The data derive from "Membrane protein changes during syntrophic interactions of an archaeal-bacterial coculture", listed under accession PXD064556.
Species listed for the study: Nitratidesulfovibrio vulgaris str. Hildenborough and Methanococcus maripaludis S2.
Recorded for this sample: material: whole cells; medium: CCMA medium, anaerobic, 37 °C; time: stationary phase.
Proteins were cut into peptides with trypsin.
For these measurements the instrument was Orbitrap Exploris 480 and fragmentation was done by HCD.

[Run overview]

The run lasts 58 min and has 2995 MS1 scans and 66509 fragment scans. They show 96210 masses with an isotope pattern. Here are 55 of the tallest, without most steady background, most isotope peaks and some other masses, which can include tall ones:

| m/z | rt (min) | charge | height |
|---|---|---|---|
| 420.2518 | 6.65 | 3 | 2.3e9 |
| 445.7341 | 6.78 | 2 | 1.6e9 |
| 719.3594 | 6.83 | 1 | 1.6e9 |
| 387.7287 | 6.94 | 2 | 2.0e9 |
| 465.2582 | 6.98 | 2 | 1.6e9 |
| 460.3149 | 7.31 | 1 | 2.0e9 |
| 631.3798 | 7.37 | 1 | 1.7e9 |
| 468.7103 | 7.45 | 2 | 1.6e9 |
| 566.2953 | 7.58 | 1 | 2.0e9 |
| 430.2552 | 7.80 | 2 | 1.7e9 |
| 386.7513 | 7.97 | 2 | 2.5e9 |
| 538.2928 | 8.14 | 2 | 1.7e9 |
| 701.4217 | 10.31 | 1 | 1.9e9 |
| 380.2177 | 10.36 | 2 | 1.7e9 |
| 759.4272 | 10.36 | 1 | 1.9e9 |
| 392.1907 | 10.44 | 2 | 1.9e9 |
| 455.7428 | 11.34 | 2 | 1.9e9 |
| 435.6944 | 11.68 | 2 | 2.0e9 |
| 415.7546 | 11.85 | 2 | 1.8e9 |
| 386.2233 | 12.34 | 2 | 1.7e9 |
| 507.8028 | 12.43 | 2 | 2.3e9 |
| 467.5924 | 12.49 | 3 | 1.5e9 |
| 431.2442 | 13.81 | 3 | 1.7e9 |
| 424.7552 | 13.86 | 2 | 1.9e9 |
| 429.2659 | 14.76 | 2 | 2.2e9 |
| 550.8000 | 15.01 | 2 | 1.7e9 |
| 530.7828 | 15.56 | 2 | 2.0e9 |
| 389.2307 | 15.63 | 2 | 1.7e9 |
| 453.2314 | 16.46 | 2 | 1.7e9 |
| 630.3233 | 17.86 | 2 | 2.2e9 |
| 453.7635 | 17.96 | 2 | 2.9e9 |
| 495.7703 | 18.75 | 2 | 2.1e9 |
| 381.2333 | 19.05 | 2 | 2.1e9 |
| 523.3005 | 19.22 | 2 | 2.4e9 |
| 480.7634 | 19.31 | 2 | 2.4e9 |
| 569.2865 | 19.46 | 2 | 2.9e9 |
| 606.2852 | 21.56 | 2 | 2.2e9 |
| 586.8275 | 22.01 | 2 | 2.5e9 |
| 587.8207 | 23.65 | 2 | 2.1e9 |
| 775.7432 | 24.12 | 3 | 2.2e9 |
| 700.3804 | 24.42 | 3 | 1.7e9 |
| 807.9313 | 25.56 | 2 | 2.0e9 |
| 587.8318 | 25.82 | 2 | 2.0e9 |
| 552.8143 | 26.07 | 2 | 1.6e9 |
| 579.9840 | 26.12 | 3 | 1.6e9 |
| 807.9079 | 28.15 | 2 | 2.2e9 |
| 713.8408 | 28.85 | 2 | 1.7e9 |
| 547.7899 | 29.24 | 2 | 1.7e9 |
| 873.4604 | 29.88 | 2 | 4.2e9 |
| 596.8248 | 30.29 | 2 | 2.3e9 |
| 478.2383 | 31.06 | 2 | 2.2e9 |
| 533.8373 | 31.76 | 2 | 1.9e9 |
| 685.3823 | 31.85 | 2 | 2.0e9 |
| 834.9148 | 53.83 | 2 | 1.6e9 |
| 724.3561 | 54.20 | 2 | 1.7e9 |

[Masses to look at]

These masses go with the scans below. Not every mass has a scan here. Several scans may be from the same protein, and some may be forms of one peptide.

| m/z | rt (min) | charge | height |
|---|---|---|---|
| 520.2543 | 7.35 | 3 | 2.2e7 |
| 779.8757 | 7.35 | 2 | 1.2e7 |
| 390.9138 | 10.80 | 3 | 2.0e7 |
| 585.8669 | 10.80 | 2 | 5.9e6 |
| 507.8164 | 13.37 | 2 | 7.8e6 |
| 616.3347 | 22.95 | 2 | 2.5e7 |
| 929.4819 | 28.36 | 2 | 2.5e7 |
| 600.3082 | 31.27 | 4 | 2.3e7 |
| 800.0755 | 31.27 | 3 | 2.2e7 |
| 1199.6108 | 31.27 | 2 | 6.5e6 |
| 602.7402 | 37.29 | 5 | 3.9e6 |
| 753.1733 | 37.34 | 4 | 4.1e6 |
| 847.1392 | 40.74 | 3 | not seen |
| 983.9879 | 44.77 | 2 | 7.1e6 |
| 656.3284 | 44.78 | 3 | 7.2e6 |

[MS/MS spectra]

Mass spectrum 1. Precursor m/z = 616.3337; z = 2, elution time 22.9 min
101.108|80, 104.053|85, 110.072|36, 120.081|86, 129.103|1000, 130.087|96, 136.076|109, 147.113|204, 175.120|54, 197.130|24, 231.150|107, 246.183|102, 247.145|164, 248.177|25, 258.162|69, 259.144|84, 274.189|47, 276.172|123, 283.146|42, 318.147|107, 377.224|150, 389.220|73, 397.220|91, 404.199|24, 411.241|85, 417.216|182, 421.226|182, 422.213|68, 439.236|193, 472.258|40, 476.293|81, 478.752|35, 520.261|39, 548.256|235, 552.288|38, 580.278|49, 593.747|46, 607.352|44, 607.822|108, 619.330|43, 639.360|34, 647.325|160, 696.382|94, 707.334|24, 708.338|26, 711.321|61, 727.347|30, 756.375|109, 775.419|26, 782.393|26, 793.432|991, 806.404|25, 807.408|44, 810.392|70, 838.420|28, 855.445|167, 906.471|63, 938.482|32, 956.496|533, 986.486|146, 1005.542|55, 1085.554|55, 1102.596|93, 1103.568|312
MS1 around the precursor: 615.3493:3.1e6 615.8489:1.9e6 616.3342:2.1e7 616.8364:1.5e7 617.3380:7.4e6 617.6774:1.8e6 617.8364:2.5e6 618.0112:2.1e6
Fragment annotation: 101.11 -> a1 | 104.05 -> imm. M | 120.08 -> imm. F | 129.10 -> y1-H2O | 130.09 -> y1-NH3 | 136.08 -> imm. Y | 147.11 -> y1 | 246.18 -> y2 | 248.18 -> a2 | 258.16 -> b2-H2O | 259.14 -> b2-NH3 | 276.17 -> b2 | 318.15 -> internal-YPG | 377.22 -> y3 | 397.22 -> y7^2 | 411.24 -> a3 | 417.22 -> internal-PGYV | 421.23 -> b3-H2O | 422.21 -> b3-NH3 | 439.24 -> b3 | 476.29 -> y4 | 478.75 -> y8^2 | 548.26 -> internal-PGYVM | 552.29 -> y9^2 | 607.82 -> precursor-NH3^2 | 639.36 -> y5 | 647.33 -> internal-PGYVMV | 696.38 -> y6 | 756.38 -> b6 | 793.43 -> y7 | 838.42 -> b7-NH3 | 855.45 -> b7 | 956.50 -> y8 | 986.49 -> b8 | 1085.55 -> b9 | 1103.57 -> y9
Peptide candidates:
1) KFYPGYVMVK [99%]
Protein: Transcription termination/antitermination protein NusG (nusG, Q727D2, Nitratidesulfovibrio vulgaris)

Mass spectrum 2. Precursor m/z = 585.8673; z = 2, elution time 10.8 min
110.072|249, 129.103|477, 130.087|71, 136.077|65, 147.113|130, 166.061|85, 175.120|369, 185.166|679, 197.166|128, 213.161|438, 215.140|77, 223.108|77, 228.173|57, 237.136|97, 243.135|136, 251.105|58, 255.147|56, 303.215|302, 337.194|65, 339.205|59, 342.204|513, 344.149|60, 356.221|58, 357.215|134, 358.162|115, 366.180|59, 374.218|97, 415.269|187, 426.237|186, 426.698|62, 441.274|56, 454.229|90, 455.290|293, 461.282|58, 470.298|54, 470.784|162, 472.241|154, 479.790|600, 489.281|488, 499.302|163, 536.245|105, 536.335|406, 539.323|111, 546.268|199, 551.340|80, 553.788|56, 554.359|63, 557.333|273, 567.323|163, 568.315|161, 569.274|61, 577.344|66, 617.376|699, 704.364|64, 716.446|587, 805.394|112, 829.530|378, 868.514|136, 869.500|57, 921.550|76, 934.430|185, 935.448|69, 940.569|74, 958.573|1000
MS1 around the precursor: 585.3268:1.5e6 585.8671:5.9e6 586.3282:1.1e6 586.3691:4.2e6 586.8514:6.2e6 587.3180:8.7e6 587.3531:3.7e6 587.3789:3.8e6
Fragment annotation: 175.12 -> y1 | 185.17 -> a2 | 213.16 -> b2 | 215.14 -> internal-IE-CO | 228.17 -> internal-VK | 243.14 -> internal-IE | 303.22 -> y2 | 342.20 -> b3 | 356.22 -> internal-IEL | 415.27 -> y7^2 | 455.29 -> b4 | 470.30 -> internal-ELVK | 470.78 -> y8-H2O^2 | 479.79 -> y8^2 | 489.28 -> y4 | 536.34 -> y9^2 | 554.36 -> b5 | 617.38 -> y5 | 716.45 -> y6 | 829.53 -> y7 | 868.51 -> b8 | 940.57 -> y8-H2O | 958.57 -> y8
Peptide candidates:
1) VIELVKGEKR [99%]
Protein: Transcription termination/antitermination protein NusG (nusG, Q727D2, Nitratidesulfovibrio vulgaris)

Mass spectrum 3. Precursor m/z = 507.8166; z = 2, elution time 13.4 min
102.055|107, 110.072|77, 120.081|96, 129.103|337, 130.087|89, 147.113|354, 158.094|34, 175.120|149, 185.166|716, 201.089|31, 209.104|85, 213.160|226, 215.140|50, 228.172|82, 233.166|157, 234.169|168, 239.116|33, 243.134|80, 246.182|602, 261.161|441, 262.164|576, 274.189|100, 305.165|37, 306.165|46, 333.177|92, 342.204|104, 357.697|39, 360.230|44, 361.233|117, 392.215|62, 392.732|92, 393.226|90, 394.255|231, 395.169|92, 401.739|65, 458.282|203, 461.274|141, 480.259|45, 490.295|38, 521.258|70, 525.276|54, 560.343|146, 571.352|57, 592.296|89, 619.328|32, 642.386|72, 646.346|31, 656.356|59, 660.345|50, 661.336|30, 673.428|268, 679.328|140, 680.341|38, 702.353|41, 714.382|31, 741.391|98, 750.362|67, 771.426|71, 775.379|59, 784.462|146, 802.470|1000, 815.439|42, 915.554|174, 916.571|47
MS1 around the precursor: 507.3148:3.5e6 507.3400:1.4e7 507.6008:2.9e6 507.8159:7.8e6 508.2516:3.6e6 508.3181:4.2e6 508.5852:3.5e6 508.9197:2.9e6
Against scan 2, this peptide measures about 156.10 Da lighter. The peaks in common include that scan's b2 and b3. Moved by the same mass: that scan's y2 to 147.11 (y1 here), y4 to 333.18 (y3 here), y5 to 461.27 (y4 here), y6 to 560.34 (y5 here), y7 to 673.43 (y6 here).
Fragment annotation: 102.06 -> imm. E | 129.10 -> y1-H2O | 130.09 -> y1-NH3 | 147.11 -> y1 | 185.17 -> a2 | 213.16 -> b2 | 215.14 -> internal-IE-CO | 228.17 -> internal-VK | 243.13 -> internal-IE | 333.18 -> y3 | 342.20 -> b3 | 361.23 -> b7-H2O^2 | 392.73 -> y7-H2O^2 | 393.23 -> y7-NH3^2 | 401.74 -> y7^2 | 458.28 -> y8^2 | 461.27 -> y4 | 560.34 -> y5 | 673.43 -> y6 | 784.46 -> y7-H2O | 802.47 -> y7 | 915.55 -> y8
Peptide candidates:
1) VIELVKGEK [99%]
Protein: Transcription termination/antitermination protein NusG (nusG, Q727D2, Nitratidesulfovibrio vulgaris)
Probable second peptide in the scan: KIISEAEASAESSAK/3 at m/z 507.60, with 392.22 -> y4 | 521.26 -> y5 | 592.30 -> y6 | 642.39 -> b6 | 679.33 -> y7 | 750.36 -> y8 | 771.43 -> b7

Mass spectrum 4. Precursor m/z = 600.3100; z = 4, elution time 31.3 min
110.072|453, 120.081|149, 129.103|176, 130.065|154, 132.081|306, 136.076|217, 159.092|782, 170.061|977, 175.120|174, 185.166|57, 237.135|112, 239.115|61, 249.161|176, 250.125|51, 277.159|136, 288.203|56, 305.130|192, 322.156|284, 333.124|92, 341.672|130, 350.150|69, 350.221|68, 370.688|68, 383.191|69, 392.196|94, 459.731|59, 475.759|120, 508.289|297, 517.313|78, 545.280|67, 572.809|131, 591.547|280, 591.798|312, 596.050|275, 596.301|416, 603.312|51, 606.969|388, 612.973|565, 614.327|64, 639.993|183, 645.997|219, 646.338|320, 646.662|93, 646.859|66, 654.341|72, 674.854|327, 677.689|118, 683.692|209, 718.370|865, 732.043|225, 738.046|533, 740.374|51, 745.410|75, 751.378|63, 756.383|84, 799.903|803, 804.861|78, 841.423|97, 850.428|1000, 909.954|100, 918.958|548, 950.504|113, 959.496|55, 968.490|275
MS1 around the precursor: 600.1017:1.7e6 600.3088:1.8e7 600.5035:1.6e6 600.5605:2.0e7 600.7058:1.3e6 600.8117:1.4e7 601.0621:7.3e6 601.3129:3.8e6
Fragment annotation: 110.07 -> imm. H | 120.08 -> imm. F | 136.08 -> imm. Y | 159.09 -> imm. W | 175.12 -> y1 | 237.14 -> internal-VH | 239.12 -> internal-HT | 288.20 -> y2 | 322.16 -> a2 | 350.15 -> b2 | 350.22 -> internal-IVH | 508.29 -> y8^2 | 517.31 -> y4 | 572.81 -> y9^2 | 596.05 -> precursor-NH3^4 | 596.30 -> precursor-NH3^4 iso1 | 612.97 -> y15^3 | 646.00 -> y16^3 | 646.34 -> y10^2 | 674.85 -> y11^2 | 683.69 -> y17^3 | 718.37 -> y12^2 | 738.05 -> y18^3 | 799.90 -> y13^2 | 841.42 -> y14-H2O^2 | 850.43 -> y14^2 | 909.95 -> y15-H2O^2 | 918.96 -> y15^2 | 968.49 -> y16^2
Peptide candidates:
1) WYIVHTYSGFENRVEQTIR [99%]
Protein: Transcription termination/antitermination protein NusG (nusG, Q727D2, Nitratidesulfovibrio vulgaris)

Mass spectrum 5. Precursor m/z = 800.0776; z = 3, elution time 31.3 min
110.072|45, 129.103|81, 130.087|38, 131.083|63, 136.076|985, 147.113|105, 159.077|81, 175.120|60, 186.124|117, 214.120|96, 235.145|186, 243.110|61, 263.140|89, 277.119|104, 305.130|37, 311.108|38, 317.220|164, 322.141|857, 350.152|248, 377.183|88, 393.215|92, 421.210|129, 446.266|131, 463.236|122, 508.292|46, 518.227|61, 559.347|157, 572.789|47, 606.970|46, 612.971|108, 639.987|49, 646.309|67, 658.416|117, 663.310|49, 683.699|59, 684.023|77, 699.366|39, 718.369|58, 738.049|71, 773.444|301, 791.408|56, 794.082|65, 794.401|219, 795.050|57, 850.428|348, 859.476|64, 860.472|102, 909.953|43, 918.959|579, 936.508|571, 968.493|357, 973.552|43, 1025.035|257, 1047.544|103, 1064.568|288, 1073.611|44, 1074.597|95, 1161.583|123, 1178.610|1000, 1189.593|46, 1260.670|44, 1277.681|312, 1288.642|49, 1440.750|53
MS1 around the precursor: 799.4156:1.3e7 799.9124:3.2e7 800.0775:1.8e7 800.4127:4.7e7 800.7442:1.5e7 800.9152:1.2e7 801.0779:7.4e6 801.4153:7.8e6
The same neutral mass as scan 4, at another charge and at about the same time. Shared peaks include scan 4's b2, y1, y8^2, y12^2, y14^2, y15^2, y16^2 and y18^3.
Fragment annotation: 110.07 -> imm. H | 136.08 -> imm. Y | 175.12 -> y1 | 186.12 -> y3-H2O^2 | 350.15 -> b2 | 463.24 -> b3 | 508.29 -> y8^2 | 699.37 -> b5 | 718.37 -> y12^2 | 738.05 -> y18^3 | 794.40 -> precursor-NH3^3 | 850.43 -> y14^2 | 909.95 -> y15-H2O^2 | 918.96 -> y15^2 | 968.49 -> y16^2 | 1025.04 -> y17^2
Peptide candidates:
1) WYIVHTYSGFENRVEQTIR [90%]
Protein: Transcription termination/antitermination protein NusG (nusG, Q727D2, Nitratidesulfovibrio vulgaris)
Probable second peptide in the scan: SAYVNQYDVLEGIK/2 at m/z 799.91, with 147.11 -> y1 | 159.08 -> b2 | 317.22 -> y3 | 322.14 -> b3 | 421.21 -> b4 | 446.27 -> y4 | 559.35 -> y5 | 658.42 -> y6 | 663.31 -> b6 | 773.44 -> y7 | 936.51 -> y8 | 1064.57 -> y9 | 1178.61 -> y10 | 1277.68 -> y11 | 1440.75 -> y12

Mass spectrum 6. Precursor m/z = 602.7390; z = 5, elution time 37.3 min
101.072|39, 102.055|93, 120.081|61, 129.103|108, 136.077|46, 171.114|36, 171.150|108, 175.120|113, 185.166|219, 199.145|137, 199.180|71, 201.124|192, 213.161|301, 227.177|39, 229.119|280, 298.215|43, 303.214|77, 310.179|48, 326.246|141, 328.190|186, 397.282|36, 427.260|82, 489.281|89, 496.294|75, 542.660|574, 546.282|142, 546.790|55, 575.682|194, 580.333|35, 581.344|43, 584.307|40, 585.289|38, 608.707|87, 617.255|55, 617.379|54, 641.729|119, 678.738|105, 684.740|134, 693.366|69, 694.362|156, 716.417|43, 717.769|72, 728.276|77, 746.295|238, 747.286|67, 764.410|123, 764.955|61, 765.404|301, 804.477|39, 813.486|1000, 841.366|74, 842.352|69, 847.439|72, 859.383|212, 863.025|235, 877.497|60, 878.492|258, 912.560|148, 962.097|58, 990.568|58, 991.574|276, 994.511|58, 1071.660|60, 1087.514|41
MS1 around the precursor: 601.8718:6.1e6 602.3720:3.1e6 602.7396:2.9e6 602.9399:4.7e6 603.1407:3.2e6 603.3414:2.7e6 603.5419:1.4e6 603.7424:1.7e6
Compared with scan 2, the neutral mass is about 1838.94 Da heavier. The peaks in common include that scan's y1, y2, y4 and y5.
Fragment annotation: 101.07 -> imm. Q | 102.06 -> imm. E | 171.15 -> internal-VV-CO | 175.12 -> y1 | 185.17 -> internal-IV-CO | 199.15 -> internal-VV | 201.12 -> internal-VE-CO | 213.16 -> internal-IV | 229.12 -> internal-VE | 298.22 -> internal-VVV | 303.21 -> y2 | 310.18 -> internal-VEV-H2O | 328.19 -> internal-VEV | 427.26 -> internal-VEVV | 489.28 -> y4 | 542.66 -> y14^3 | 575.68 -> y15^3 | 608.71 -> y16^3 | 617.26 -> b6 | 617.38 -> y5 | 641.73 -> y17^3 | 684.74 -> y18^3 | 717.77 -> y19^3 | 728.28 -> b7-H2O | 746.30 -> b7 | 764.96 -> y13^2 | 804.48 -> y14-H2O^2 | 813.49 -> y14^2 | 841.37 -> b8-H2O | 842.35 -> b8-NH3 | 859.38 -> b8 | 863.03 -> y15^2 | 912.56 -> y16^2 | 962.10 -> y17^2 | 1071.66 -> y9
Peptide candidates:
1) TGQSQDEIVEVVVPTEKVIELVKGEKR [99%]
Protein: Transcription termination/antitermination protein NusG (nusG, Q727D2, Nitratidesulfovibrio vulgaris)

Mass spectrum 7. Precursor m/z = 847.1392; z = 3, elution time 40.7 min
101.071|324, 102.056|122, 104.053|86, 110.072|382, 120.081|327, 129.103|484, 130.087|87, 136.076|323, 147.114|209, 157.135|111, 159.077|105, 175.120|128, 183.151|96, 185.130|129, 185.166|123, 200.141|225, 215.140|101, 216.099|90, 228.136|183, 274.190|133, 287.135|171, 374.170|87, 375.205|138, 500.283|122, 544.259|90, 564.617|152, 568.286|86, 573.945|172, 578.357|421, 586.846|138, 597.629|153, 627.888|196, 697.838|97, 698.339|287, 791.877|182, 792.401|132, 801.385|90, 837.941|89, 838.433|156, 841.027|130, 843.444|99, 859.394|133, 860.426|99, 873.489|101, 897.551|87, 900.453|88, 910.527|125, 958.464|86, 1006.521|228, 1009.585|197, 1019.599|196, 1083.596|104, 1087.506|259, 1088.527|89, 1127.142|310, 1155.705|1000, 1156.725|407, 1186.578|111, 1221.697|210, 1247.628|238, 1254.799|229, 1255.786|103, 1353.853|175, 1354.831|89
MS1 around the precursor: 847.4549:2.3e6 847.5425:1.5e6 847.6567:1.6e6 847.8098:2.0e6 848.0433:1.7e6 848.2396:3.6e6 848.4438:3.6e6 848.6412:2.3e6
Against scan 6, this peptide measures about 470.26 Da lighter. Shared peaks include scan 6's b8. Moved by the same mass, divided by the ion's charge: that scan's y5 to 147.11 (y1 here), y14^2 to 578.36 (y10^2 here), y15^2 to 627.89 (y11^2 here).
Fragment annotation: 101.07 -> imm. Q | 102.06 -> imm. E | 129.10 -> y1-H2O | 130.09 -> y1-NH3 | 147.11 -> y1 | 159.08 -> b2 | 287.14 -> b3 | 374.17 -> b4 | 578.36 -> y10^2 | 627.89 -> y11^2 | 841.03 -> y15^2 | 859.39 -> b8 | 897.55 -> y16^2 | 958.46 -> b9 | 1019.60 -> y18^2 | 1083.60 -> y19^2 | 1087.51 -> b10 | 1127.14 -> y20^2 | 1155.71 -> y10 | 1186.58 -> b11 | 1254.80 -> y11 | 1353.85 -> y12
Peptide candidates:
1) TGQSQDEIVEVVVPTEKVIELVK [99%]
Protein: Transcription termination/antitermination protein NusG (nusG, Q727D2, Nitratidesulfovibrio vulgaris)

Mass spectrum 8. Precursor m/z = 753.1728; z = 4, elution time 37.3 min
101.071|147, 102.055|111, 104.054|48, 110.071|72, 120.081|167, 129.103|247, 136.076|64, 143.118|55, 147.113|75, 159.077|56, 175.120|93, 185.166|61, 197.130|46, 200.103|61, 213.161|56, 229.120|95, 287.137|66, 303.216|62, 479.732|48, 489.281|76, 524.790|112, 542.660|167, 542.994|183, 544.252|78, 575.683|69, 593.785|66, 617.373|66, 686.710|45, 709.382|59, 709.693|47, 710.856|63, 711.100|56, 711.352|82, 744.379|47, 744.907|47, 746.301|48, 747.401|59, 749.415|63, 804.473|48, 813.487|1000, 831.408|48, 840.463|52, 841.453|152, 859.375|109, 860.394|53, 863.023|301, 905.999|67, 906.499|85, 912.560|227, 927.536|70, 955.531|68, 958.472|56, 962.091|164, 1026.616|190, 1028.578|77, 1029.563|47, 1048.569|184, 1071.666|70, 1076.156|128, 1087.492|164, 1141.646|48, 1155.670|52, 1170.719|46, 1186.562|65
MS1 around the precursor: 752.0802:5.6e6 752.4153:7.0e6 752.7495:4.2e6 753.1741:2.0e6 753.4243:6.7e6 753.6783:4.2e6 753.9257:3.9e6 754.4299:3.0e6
The same neutral mass as scan 6, at another charge and at about the same time. Shared peaks include scan 6's y5, y9, y14^2, y14^3, y15^2, y15^3, y16^2 and y17^2.
Fragment annotation: 101.07 -> imm. Q | 102.06 -> imm. E | 159.08 -> b2 | 175.12 -> y1 | 185.17 -> internal-IV-CO | 197.13 -> internal-VP | 213.16 -> internal-IV | 229.12 -> internal-VE | 287.14 -> b3 | 303.22 -> y2 | 489.28 -> y4 | 542.66 -> y14^3 | 542.99 -> y14^3 iso1 | 575.68 -> y15^3 | 617.37 -> y5 | 746.30 -> b7 | 804.47 -> y14-H2O^2 | 813.49 -> y14^2 | 859.38 -> b8 | 863.02 -> y15^2 | 912.56 -> y16^2 | 962.09 -> y17^2 | 1026.62 -> y18^2 | 1071.67 -> y9 | 1076.16 -> y19^2 | 1087.49 -> b10 | 1170.72 -> y10 | 1186.56 -> b11
Peptide candidates:
1) TGQSQDEIVEVVVPTEKVIELVKGEKR [99%]
Protein: Transcription termination/antitermination protein NusG (nusG, Q727D2, Nitratidesulfovibrio vulgaris)

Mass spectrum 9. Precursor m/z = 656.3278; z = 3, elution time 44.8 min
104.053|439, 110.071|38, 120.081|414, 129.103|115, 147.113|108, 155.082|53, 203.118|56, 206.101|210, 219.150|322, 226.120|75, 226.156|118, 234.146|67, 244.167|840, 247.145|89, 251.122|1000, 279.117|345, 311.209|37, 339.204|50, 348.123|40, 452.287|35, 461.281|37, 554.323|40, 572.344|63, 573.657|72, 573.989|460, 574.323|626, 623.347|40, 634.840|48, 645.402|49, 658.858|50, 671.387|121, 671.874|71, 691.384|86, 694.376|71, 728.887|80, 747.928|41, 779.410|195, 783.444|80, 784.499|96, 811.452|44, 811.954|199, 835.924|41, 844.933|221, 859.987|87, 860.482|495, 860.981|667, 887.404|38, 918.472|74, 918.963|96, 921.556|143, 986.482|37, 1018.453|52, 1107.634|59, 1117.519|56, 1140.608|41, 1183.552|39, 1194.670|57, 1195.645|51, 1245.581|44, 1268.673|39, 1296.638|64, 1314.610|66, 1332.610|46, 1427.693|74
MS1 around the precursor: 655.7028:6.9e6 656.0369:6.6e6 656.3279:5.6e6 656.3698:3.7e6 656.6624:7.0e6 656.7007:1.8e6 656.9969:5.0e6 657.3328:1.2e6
Fragment annotation: 104.05 -> imm. M | 110.07 -> imm. H | 120.08 -> imm. F | 129.10 -> y1-H2O | 147.11 -> y1 | 226.16 -> y2-H2O | 244.17 -> y2 | 251.12 -> a2 | 279.12 -> b2 | 348.12 -> internal-MTD | 461.28 -> y8^2 | 554.32 -> y9^2 | 572.34 -> y5 | 728.89 -> y12^2 | 779.41 -> y13^2 | 784.50 -> y7 | 835.92 -> y14-H2O^2 | 844.93 -> y14^2 | 918.47 -> y15^2 | 921.56 -> y8 | 1107.63 -> y9 | 1194.67 -> y10
Peptide candidates:
1) MFMTDFSWHLVQSIPK [99%]
Protein: Transcription termination/antitermination protein NusG (nusG, Q727D2, Nitratidesulfovibrio vulgaris)

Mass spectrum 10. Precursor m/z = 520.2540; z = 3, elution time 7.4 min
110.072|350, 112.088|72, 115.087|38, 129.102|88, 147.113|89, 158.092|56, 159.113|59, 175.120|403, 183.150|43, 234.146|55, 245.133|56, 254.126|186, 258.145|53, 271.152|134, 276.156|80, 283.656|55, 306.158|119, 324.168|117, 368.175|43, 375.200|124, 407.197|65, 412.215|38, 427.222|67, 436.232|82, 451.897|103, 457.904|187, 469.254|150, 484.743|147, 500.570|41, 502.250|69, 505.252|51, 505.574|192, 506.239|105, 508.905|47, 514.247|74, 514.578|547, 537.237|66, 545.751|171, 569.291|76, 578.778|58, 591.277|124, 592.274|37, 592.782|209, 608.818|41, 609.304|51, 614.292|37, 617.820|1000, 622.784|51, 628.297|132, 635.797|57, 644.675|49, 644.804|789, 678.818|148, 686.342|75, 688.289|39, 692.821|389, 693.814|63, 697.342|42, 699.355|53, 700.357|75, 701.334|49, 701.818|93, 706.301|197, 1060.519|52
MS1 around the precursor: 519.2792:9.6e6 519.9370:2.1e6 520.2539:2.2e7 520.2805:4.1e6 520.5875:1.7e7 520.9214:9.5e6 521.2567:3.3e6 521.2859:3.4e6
Fragment annotation: 112.09 -> imm. R-NH3 | 158.09 -> y1-NH3 | 175.12 -> y1 | 254.13 -> b2-NH3 | 271.15 -> b2 | 283.66 -> b5^2 | 375.20 -> y3 | 427.22 -> b7^2 | 469.25 -> b4 | 484.74 -> b8^2 | 514.25 -> precursor-H2O^3 | 514.58 -> precursor-NH3^3 | 537.24 -> y9-NH3^2 | 545.75 -> y9^2 | 591.28 -> y5 | 592.78 -> b10^2 | 628.30 -> b11^2 | 635.80 -> y11-H2O^2 | 644.80 -> y11^2 | 688.29 -> y6-H2O | 692.82 -> b12^2 | 697.34 -> b6 | 706.30 -> y6
Peptide candidates:
1) NRPTPMRDSEAER [99%]
Protein: Transcription termination/antitermination protein NusG (nusG, Q727D2, Nitratidesulfovibrio vulgaris)

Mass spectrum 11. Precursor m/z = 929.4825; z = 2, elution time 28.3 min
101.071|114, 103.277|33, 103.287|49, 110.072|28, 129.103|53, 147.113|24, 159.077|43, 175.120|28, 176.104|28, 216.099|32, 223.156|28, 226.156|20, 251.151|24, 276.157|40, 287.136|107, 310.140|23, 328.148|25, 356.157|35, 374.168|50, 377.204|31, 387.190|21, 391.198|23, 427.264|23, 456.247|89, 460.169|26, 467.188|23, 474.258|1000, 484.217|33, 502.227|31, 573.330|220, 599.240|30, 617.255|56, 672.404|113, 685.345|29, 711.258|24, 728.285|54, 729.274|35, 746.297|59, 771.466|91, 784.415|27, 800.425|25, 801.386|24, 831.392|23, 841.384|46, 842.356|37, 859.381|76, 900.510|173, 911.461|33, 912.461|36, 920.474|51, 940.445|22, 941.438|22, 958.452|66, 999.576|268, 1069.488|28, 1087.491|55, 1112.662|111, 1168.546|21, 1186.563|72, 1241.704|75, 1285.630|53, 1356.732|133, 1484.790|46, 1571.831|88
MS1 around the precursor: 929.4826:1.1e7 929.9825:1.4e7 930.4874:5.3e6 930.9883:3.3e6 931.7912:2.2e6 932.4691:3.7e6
Relative to scan 7, the neutral mass is about 681.45 Da lighter. Recurring here: that scan's b2, b3, b4, b8, b9, b10, b11 and y1. Moved by the same mass: scan 7's y10 to 474.26 (y4 here).
Fragment annotation: 101.07 -> imm. Q | 129.10 -> y1-H2O | 147.11 -> y1 | 159.08 -> b2 | 216.10 -> internal-QS | 276.16 -> y2 | 287.14 -> b3 | 356.16 -> b4-H2O | 374.17 -> b4 | 377.20 -> y3 | 456.25 -> y4-H2O | 460.17 -> internal-SQDE | 474.26 -> y4 | 484.22 -> b5-H2O | 502.23 -> b5 | 573.33 -> y5 | 599.24 -> b6-H2O | 617.26 -> b6 | 728.29 -> b7-H2O | 729.27 -> b7-NH3 | 746.30 -> b7 | 771.47 -> y7 | 831.39 -> a8 | 842.36 -> b8-NH3 | 859.38 -> b8 | 900.51 -> y8 | 920.47 -> precursor-H2O^2 | 940.45 -> b9-H2O | 958.45 -> b9 | 999.58 -> y9 | 1069.49 -> b10-H2O | 1087.49 -> b10 | 1112.66 -> y10 | 1168.55 -> b11-H2O | 1186.56 -> b11 | 1241.70 -> y11 | 1285.63 -> b12 | 1356.73 -> y12 | 1484.79 -> y13 | 1571.83 -> y14
Peptide candidates:
1) TGQSQDEIVEVVVPTEK [99%]
Protein: Transcription termination/antitermination protein NusG (nusG, Q727D2, Nitratidesulfovibrio vulgaris)

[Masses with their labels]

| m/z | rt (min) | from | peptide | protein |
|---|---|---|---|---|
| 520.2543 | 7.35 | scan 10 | NRPTPMRDSEAER | nusG |
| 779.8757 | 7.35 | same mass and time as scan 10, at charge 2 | NRPTPMRDSEAER | nusG |
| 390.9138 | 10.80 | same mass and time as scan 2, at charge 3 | VIELVKGEKR | nusG |
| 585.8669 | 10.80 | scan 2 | VIELVKGEKR | nusG |
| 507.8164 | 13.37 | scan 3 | VIELVKGEK | nusG |
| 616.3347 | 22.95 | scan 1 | KFYPGYVMVK | nusG |
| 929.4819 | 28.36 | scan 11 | TGQSQDEIVEVVVPTEK | nusG |
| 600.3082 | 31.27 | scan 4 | WYIVHTYSGFENRVEQTIR | nusG |
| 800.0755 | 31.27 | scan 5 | WYIVHTYSGFENRVEQTIR | nusG |
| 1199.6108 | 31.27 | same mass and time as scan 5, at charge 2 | WYIVHTYSGFENRVEQTIR | nusG |
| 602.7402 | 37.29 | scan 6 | TGQSQDEIVEVVVPTEKVIELVKGEKR | nusG |
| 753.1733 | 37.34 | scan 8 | TGQSQDEIVEVVVPTEKVIELVKGEKR | nusG |
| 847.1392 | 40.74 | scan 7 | TGQSQDEIVEVVVPTEKVIELVK | nusG |
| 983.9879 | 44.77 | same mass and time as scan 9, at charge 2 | MFMTDFSWHLVQSIPK | nusG |
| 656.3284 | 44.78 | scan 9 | MFMTDFSWHLVQSIPK | nusG |

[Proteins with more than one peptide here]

- Scans 1, 2, 3, 4, 5, 6, 7, 8, 9, 10 and 11: 9 peptides of Transcription termination/antitermination protein NusG (nusG, Q727D2, Nitratidesulfovibrio vulgaris). These scans cover residues 12-30, 35-61, 66-91 and 100-112 of its 183 residues.